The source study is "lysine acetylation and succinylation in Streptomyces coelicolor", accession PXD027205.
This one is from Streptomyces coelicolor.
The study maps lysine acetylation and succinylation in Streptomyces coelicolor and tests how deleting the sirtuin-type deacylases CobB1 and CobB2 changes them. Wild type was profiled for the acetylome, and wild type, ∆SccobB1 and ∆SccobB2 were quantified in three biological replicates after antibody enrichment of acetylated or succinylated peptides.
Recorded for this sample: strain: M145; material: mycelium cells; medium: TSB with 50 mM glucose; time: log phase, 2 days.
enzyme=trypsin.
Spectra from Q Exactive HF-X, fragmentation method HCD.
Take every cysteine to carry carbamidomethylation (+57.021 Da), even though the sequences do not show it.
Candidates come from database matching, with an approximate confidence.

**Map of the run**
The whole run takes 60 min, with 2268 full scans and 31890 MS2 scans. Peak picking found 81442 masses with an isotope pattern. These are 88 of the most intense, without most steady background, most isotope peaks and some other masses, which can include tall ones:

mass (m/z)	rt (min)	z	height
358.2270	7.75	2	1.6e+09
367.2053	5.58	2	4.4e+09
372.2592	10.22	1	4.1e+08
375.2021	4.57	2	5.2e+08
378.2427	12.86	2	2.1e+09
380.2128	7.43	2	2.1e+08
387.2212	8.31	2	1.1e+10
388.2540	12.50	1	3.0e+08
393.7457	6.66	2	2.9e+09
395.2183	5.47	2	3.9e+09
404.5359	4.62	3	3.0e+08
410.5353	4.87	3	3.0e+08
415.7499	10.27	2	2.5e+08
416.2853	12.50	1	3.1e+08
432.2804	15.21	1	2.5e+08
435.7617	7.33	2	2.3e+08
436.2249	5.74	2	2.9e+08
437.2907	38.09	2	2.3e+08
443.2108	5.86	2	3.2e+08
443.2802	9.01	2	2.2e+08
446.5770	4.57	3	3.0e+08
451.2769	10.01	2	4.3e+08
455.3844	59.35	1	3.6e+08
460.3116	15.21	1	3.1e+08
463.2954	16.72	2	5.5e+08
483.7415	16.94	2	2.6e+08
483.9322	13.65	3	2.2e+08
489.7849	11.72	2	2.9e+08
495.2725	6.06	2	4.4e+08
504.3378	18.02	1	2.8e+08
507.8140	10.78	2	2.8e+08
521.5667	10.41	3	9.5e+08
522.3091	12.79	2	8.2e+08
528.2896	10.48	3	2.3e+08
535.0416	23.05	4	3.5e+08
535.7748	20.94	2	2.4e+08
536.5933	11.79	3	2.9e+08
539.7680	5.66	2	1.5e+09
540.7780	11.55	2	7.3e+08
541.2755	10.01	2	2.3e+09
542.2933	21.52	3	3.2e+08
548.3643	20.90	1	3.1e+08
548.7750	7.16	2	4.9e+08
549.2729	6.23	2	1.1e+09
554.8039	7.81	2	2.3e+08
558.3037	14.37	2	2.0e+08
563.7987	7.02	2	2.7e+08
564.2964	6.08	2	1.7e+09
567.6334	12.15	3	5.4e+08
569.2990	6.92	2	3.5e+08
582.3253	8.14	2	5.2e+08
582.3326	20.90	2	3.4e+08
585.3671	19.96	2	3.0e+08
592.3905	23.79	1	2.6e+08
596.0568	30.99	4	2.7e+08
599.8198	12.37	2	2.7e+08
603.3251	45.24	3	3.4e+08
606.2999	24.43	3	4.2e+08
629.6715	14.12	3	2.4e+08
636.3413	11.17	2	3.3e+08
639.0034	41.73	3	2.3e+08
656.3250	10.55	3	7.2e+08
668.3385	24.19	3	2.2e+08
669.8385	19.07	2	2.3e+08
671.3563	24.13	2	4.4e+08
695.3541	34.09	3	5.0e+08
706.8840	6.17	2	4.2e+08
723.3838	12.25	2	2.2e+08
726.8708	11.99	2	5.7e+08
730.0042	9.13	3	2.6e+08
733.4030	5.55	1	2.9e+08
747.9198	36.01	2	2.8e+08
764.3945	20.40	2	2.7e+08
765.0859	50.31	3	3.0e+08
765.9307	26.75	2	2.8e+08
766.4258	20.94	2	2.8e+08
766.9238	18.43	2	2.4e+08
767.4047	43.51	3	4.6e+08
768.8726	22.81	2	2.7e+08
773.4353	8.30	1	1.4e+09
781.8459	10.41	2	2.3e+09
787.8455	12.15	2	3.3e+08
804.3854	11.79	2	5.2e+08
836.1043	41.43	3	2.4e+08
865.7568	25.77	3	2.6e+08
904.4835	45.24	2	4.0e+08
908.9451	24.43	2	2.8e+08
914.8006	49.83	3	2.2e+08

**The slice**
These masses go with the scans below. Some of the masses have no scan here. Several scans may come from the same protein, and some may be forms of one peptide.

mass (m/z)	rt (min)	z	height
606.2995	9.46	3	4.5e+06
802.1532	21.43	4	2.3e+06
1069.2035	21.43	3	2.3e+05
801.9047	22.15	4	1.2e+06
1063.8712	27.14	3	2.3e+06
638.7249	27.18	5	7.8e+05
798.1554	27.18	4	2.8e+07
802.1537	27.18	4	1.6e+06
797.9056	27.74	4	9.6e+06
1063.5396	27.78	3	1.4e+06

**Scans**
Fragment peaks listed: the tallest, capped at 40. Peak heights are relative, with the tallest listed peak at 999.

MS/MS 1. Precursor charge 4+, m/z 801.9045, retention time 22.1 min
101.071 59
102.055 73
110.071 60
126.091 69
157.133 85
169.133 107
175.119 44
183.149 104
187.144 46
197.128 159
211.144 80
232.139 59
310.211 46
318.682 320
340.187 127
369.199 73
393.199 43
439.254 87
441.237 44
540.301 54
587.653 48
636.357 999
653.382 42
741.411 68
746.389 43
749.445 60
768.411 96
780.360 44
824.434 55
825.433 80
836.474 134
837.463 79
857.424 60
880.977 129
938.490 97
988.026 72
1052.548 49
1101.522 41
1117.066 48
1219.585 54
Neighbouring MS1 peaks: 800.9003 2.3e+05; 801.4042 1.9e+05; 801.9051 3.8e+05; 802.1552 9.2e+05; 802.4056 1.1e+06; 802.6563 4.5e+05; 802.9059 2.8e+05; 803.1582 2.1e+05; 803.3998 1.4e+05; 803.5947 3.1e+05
Peak annotations: y(1) = 175.119 | y(2) = 232.139 | y(3) = 369.199 | y(5) = 636.357 | y(5)^2+ = 318.682 | y(6) = 749.445 | y(7) = 836.474 | y(14)^2+ = 746.389 | y(15)^2+ = 824.434 | y(16)^2+ = 880.977 | y(16)^3+ = 587.653 | y(17)^2+ = 938.490 | y(18)^2+ = 988.026 | y(19)^2+ = 1052.548 | y(20)^2+ = 1117.066 | b(2) = 197.128 | b(3) = 310.211 | b(4) = 439.254 | b(5) = 540.301 | b(6) = 653.382 | b(7) = 768.411 | b(8) = 825.433 | b(10) = 1101.522 | b(15)^2+ = 857.424 | b(23)-H2O^2+ = 1219.585 | a(2) = 169.133 | int. PL-CO = 183.149 | int. PL = 211.144 | int. PLE = 340.187 | Q immonium = 101.071 | E immonium = 102.055 | H immonium = 110.071 | K(ac)-NH3 immonium = 126.091
Likeliest peptide: VPLETLDGM[Oxidation]EEVDIRPGTQSGQSIPK[Acetyl]HGR, firm
From: Chaperone protein DnaJ 2 (dnaJ2, Q9RDD7)

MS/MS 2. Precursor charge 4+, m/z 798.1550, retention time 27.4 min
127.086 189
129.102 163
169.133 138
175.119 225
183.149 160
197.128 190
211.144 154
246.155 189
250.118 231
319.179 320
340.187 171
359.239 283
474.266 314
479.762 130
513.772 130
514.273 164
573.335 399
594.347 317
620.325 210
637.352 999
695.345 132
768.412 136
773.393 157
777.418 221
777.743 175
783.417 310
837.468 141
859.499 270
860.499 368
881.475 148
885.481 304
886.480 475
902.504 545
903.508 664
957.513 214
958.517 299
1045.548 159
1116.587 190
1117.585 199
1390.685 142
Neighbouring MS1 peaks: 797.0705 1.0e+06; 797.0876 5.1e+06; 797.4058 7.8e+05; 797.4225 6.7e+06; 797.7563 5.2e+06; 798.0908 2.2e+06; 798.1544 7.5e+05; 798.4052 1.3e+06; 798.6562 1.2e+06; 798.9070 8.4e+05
Peak annotations: y(1) = 175.119 | y(5) = 637.352 | y(5)^2+ = 319.179 | y(7) = 837.468 | y(16)^2+ = 881.475 | b(2) = 197.128 | b(7) = 768.412 | y(5)-NH3 = 620.325 | y(8)-H2O^2+ = 474.266 | a(2) = 169.133 | int. PLE = 340.187
Likeliest peptide: VPLETLDGMEEVDIRPGTQSGQSIPK[Carbamyl]HGR, speculative
From: Chaperone protein DnaJ 2 (dnaJ2, Q9RDD7), if the peptide is right

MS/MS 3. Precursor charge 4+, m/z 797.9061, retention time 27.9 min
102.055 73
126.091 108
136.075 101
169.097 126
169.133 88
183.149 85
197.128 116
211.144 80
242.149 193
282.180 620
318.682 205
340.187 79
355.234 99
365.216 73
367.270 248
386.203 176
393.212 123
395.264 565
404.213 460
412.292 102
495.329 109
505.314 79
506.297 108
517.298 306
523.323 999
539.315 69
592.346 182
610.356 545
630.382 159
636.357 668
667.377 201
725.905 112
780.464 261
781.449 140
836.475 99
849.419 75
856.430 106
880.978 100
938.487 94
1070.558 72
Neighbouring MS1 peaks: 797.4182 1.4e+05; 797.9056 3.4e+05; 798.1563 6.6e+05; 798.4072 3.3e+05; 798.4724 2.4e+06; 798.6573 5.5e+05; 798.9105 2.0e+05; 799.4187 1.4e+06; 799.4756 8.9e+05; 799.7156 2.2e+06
Against scan 1, the neutral mass is about 15.99 Da lighter. Recurring here: that scan's b(2), y(5), y(5)^2+, y(7), y(16)^2+ and y(17)^2+. Moved by the same mass, divided by the ion's charge: scan 1's b(15)^2+ to 849.419.
Peak annotations: y(5) = 636.357 | y(5)^2+ = 318.682 | y(7) = 836.475 | y(16)^2+ = 880.978 | y(17)^2+ = 938.487 | b(2) = 197.128 | b(15)^2+ = 849.419 | a(2) = 169.133 | E immonium = 102.055 | K(ac)-NH3 immonium = 126.091
Likeliest peptide: VPLETLDGMEEVDIRPGTQSGQSIPK[Acetyl]HGR, good
From: Chaperone protein DnaJ 2 (dnaJ2, Q9RDD7)

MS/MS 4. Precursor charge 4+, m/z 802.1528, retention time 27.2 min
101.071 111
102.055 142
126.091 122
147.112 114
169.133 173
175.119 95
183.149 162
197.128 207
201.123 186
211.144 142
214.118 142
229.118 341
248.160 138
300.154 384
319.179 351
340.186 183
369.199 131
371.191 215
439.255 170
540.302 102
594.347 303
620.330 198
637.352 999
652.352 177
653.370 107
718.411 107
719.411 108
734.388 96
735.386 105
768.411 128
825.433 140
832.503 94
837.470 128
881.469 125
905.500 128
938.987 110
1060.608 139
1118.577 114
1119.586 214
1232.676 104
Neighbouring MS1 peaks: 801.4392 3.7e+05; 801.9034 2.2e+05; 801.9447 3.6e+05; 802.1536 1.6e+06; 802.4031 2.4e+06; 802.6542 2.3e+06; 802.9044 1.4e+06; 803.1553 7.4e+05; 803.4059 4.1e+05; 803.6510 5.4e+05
Peak annotations: y(1) = 175.119 | y(3) = 369.199 | y(5) = 637.352 | y(5)^2+ = 319.179 | y(7) = 837.470 | y(16)^2+ = 881.469 | y(17)^2+ = 938.987 | b(2) = 197.128 | b(4) = 439.255 | b(5) = 540.302 | b(7) = 768.411 | b(8) = 825.433 | y(5)-NH3 = 620.330 | a(2) = 169.133 | int. PL-CO = 183.149 | int. SI = 201.123 | int. PL = 211.144 | int. LD = 229.118 | int. PLE = 340.186 | Q immonium = 101.071 | E immonium = 102.055
Likeliest peptide: VPLETLDGM[Oxidation]EEVDIRPGTQSGQSIPK[Carbamyl]HGR, tentative
From: Chaperone protein DnaJ 2 (dnaJ2, Q9RDD7), if the peptide is right

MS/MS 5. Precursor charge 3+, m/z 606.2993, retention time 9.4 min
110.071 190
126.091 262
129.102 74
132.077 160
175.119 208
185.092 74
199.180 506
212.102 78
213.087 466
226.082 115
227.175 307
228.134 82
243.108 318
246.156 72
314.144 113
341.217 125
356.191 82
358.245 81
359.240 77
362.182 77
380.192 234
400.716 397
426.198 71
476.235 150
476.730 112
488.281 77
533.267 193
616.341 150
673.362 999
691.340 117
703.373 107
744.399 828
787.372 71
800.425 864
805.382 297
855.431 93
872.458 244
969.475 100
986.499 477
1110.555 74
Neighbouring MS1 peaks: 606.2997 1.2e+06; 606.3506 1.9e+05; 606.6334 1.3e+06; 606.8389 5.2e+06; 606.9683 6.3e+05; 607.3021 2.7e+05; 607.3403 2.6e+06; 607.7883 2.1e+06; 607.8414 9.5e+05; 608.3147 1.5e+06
Peak annotations: y(1) = 175.119 | y(4) = 533.267 | y(5) = 703.373 | y(6) = 800.425 | y(6)^2+ = 400.716 | b(3) = 380.192 | b(6) = 691.340 | b(7) = 805.382 | b(3)-H2O = 362.182 | b(7)-H2O = 787.372 | int. PDVN = 426.198 | H immonium = 110.071 | K(ac)-NH3 immonium = 126.091
Likeliest peptide: ELHPDVNPDPK[Acetyl]TQER, firm
From: Chaperone protein DnaJ 2 (dnaJ2, Q9RDD7)
Further peaks fit a co-eluting peptide: ILNQAGGAEIAR/2 at m/z 606.84, with b(2) = 227.175 | y(2) = 246.156 | b(3) = 341.217 | y(3) = 359.240 | y(4) = 488.281 | y(6) = 616.341 | y(7) = 673.362 | y(8) = 744.399 | y(9) = 872.458 | y(10) = 986.499

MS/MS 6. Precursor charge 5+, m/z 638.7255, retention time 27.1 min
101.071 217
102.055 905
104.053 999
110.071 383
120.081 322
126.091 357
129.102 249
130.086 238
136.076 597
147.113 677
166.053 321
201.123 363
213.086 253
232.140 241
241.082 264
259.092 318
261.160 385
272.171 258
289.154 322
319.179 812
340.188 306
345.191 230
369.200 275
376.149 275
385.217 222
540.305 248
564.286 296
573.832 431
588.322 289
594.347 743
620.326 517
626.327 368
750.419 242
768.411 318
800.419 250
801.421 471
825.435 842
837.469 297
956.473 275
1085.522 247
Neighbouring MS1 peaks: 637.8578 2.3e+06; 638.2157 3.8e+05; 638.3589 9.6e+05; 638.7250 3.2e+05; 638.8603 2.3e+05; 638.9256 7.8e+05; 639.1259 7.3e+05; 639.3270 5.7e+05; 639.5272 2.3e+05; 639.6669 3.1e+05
Peak annotations: y(2) = 232.140 | y(3) = 369.200 | y(5)^2+ = 319.179 | y(7) = 837.469 | y(17)^3+ = 626.327 | b(5) = 540.305 | b(7) = 768.411 | b(8) = 825.435 | b(9) = 956.473 | b(10) = 1085.522 | y(5)-NH3 = 620.326 | int. PLE = 340.188 | int. DIR = 385.217 | Q immonium = 101.071 | E immonium = 102.055 | M immonium = 104.053 | H immonium = 110.071
Likeliest peptide: VPLETLDGMEEVDIRPGTQSGQSIPK[Carbamyl]HGR, speculative
From: Chaperone protein DnaJ 2 (dnaJ2, Q9RDD7), if the peptide is right

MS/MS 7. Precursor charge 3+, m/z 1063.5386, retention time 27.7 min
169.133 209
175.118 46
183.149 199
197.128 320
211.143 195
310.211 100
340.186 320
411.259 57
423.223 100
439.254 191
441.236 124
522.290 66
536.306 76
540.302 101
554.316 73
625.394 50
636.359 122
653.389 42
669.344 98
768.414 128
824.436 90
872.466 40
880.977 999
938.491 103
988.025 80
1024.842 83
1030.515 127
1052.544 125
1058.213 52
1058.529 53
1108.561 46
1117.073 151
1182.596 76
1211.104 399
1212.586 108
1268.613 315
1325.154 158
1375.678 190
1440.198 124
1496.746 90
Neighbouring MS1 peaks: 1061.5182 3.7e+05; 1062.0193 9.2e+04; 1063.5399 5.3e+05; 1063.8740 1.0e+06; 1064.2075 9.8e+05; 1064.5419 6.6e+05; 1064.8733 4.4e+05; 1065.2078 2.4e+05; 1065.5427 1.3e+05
The same neutral mass as scan 3, in a different charge state and at about the same time. Shared peaks include scan 3's b(2), y(5), y(16)^2+ and y(17)^2+.
Peak annotations: y(1) = 175.118 | y(5) = 636.359 | y(12)^2+ = 669.344 | y(15)^2+ = 824.436 | y(16)^2+ = 880.977 | y(17)^2+ = 938.491 | y(18)^2+ = 988.025 | y(19)^2+ = 1052.544 | y(20)^2+ = 1117.073 | y(21)^2+ = 1182.596 | y(22)^2+ = 1211.104 | y(23)^2+ = 1268.613 | y(24)^2+ = 1325.154 | y(25)^2+ = 1375.678 | y(26)^2+ = 1440.198 | y(27)^2+ = 1496.746 | y(28)^3+ = 1030.515 | b(2) = 197.128 | b(3) = 310.211 | b(4) = 439.254 | b(5) = 540.302 | b(6) = 653.389 | b(7) = 768.414 | y(16)-NH3^2+ = 872.466 | y(20)-NH3^2+ = 1108.561 | b(5)-H2O = 522.290 | a(2) = 169.133 | a(4) = 411.259 | a(6) = 625.394 | int. PL-CO = 183.149 | int. PL = 211.143 | int. PLE = 340.186 | int. PLET = 441.236 | int. PLETL = 554.316
Likeliest peptide: VPLETLDGMEEVDIRPGTQSGQSIPK[Acetyl]HGR, firm
From: Chaperone protein DnaJ 2 (dnaJ2, Q9RDD7)

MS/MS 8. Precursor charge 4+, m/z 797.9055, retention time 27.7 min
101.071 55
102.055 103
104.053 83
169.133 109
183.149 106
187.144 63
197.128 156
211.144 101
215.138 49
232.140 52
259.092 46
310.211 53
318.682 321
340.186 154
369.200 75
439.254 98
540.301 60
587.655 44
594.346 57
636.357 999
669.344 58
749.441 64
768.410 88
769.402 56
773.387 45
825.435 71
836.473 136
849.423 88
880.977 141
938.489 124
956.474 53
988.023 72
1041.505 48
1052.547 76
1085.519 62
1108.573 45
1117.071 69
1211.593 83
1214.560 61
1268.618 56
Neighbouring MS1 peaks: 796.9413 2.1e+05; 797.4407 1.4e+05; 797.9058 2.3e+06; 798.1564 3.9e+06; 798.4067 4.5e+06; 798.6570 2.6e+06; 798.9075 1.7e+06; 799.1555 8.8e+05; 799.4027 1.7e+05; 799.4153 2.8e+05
The same neutral mass as scan 7, at another charge and at about the same time. Shared peaks include scan 7's y(5), y(12)^2+, y(16)^2+, y(17)^2+, y(18)^2+, y(19)^2+, y(20)^2+ and y(23)^2+.
Peak annotations: y(2) = 232.140 | y(3) = 369.200 | y(5) = 636.357 | y(5)^2+ = 318.682 | y(6) = 749.441 | y(7) = 836.473 | y(12)^2+ = 669.344 | y(16)^2+ = 880.977 | y(16)^3+ = 587.655 | y(17)^2+ = 938.489 | y(18)^2+ = 988.023 | y(19)^2+ = 1052.547 | y(20)^2+ = 1117.071 | y(23)^2+ = 1268.618 | b(2) = 197.128 | b(3) = 310.211 | b(4) = 439.254 | b(5) = 540.301 | b(7) = 768.410 | b(8) = 825.435 | b(9) = 956.474 | b(10) = 1085.519 | b(11) = 1214.560 | b(15)^2+ = 849.423 | a(2) = 169.133 | int. PL-CO = 183.149 | int. TL-CO = 187.144 | int. PL = 211.144 | int. TL = 215.138 | int. EE = 259.092 | int. PLE = 340.186 | Q immonium = 101.071 | E immonium = 102.055 | M immonium = 104.053
Likeliest peptide: VPLETLDGMEEVDIRPGTQSGQSIPK[Acetyl]HGR, firm
From: Chaperone protein DnaJ 2 (dnaJ2, Q9RDD7)

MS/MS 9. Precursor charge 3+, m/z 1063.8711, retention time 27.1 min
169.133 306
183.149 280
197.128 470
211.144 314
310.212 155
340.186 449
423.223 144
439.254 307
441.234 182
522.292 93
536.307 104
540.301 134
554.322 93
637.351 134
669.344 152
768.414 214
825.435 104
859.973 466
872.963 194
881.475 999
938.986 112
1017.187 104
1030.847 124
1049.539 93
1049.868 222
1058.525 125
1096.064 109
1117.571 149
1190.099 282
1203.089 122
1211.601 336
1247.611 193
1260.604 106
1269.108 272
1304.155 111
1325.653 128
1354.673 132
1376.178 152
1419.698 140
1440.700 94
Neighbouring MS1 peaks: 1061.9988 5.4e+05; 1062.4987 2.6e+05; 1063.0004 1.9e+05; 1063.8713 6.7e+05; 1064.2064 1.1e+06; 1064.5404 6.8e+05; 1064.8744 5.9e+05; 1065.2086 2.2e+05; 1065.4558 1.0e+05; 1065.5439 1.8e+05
Peak annotations: -
Likeliest peptide: no reliable match

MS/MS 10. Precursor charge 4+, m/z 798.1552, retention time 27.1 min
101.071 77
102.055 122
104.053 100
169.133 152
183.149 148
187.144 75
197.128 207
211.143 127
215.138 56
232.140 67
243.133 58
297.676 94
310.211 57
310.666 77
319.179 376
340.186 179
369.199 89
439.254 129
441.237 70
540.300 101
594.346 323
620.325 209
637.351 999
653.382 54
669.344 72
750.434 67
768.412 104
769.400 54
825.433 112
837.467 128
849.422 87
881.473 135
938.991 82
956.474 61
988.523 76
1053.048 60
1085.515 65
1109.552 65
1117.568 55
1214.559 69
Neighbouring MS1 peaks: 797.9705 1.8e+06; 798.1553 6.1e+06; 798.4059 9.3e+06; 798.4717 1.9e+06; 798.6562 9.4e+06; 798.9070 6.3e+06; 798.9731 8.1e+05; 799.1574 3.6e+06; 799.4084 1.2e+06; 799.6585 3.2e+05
Compared with scan 3, the neutral mass is about 1.00 Da heavier. The peaks in common include that scan's b(2) and b(15)^2+. Shifted by that mass, divided by the ion's charge: that scan's y(5) to 637.351, y(5)^2+ to 319.179, y(7) to 837.467, y(16)^2+ to 881.473, y(17)^2+ to 938.991.
Peak annotations: y(2) = 232.140 | y(3) = 369.199 | y(5) = 637.351 | y(5)^2+ = 319.179 | y(6) = 750.434 | y(7) = 837.467 | y(16)^2+ = 881.473 | y(17)^2+ = 938.991 | y(18)^2+ = 988.523 | y(19)^2+ = 1053.048 | y(20)^2+ = 1117.568 | b(2) = 197.128 | b(3) = 310.211 | b(4) = 439.254 | b(5) = 540.300 | b(6) = 653.382 | b(7) = 768.412 | b(8) = 825.433 | b(9) = 956.474 | b(10) = 1085.515 | b(11) = 1214.559 | b(15)^2+ = 849.422 | y(5)-NH3 = 620.325 | y(5)-NH3^2+ = 310.666 | a(2) = 169.133 | int. PL-CO = 183.149 | int. TL-CO = 187.144 | int. PL = 211.143 | int. TL = 215.138 | int. LE = 243.133 | int. PLE = 340.186 | int. PLETLD = 669.344 | Q immonium = 101.071 | E immonium = 102.055 | M immonium = 104.053
Likeliest peptide: VPLETLDGMEEVDIRPGTQSGQSIPK[Carbamyl]HGR, good
From: Chaperone protein DnaJ 2 (dnaJ2, Q9RDD7)

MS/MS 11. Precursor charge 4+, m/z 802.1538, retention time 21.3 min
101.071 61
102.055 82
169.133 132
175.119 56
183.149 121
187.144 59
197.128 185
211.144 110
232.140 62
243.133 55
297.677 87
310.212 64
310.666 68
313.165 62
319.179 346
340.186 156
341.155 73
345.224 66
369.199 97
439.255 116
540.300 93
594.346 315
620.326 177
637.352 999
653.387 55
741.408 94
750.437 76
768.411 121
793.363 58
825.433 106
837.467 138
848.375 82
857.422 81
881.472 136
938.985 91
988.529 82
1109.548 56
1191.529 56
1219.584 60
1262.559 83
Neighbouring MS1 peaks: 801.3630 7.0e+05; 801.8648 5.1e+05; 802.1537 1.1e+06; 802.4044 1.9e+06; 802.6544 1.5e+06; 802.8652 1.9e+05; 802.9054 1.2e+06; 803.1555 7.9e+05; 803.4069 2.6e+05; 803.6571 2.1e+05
Compared with scan 10, this peptide measures about 15.99 Da heavier. Recurring here: that scan's y(3), y(5), y(5)^2+, y(6), y(7), y(16)^2+, y(17)^2+ and y(18)^2+. Shifted by that mass, divided by the ion's charge: that scan's b(15)^2+ to 857.422.
Peak annotations: y(1) = 175.119 | y(2) = 232.140 | y(3) = 369.199 | y(5) = 637.352 | y(5)^2+ = 319.179 | y(6) = 750.437 | y(7) = 837.467 | y(16)^2+ = 881.472 | y(17)^2+ = 938.985 | y(18)^2+ = 988.529 | y(22)^2+ = 1219.584 | b(2) = 197.128 | b(3) = 310.212 | b(4) = 439.255 | b(5) = 540.300 | b(6) = 653.387 | b(7) = 768.411 | b(8) = 825.433 | b(15)^2+ = 857.422 | y(5)-NH3 = 620.326 | y(5)-NH3^2+ = 310.666 | a(2) = 169.133 | int. PL-CO = 183.149 | int. PL = 211.144 | int. LE = 243.133 | int. PLE = 340.186 | Q immonium = 101.071 | E immonium = 102.055
Likeliest peptide: VPLETLDGM[Oxidation]EEVDIRPGTQSGQSIPK[Carbamyl]HGR, good
From: Chaperone protein DnaJ 2 (dnaJ2, Q9RDD7)

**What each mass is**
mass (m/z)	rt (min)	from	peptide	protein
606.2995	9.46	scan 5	ELHPDVNPDPK[Acetyl]TQER	dnaJ2
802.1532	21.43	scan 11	VPLETLDGM[Oxidation]EEVDIRPGTQSGQSIPK[Carbamyl]HGR	dnaJ2
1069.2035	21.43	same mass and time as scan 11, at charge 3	VPLETLDGM[Oxidation]EEVDIRPGTQSGQSIPK[Carbamyl]HGR	dnaJ2
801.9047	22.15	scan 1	VPLETLDGM[Oxidation]EEVDIRPGTQSGQSIPK[Acetyl]HGR	dnaJ2
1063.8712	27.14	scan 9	no label	-
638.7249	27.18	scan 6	VPLETLDGMEEVDIRPGTQSGQSIPK[Carbamyl]HGR (only a guess)	dnaJ2, if the peptide is right
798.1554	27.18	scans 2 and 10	VPLETLDGMEEVDIRPGTQSGQSIPK[Carbamyl]HGR	dnaJ2
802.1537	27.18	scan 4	VPLETLDGM[Oxidation]EEVDIRPGTQSGQSIPK[Carbamyl]HGR (only a guess)	dnaJ2, if the peptide is right
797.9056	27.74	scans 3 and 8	VPLETLDGMEEVDIRPGTQSGQSIPK[Acetyl]HGR	dnaJ2
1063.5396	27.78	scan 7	VPLETLDGMEEVDIRPGTQSGQSIPK[Acetyl]HGR	dnaJ2

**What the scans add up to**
- Scans 1, 3, 5, 7, 8, 10 and 11: 2 peptides of Chaperone protein DnaJ 2 (dnaJ2, Q9RDD7). These scans cover residues 30-44 and 283-311 of its 378 residues. Scans 2, 4 and 6 may belong here too.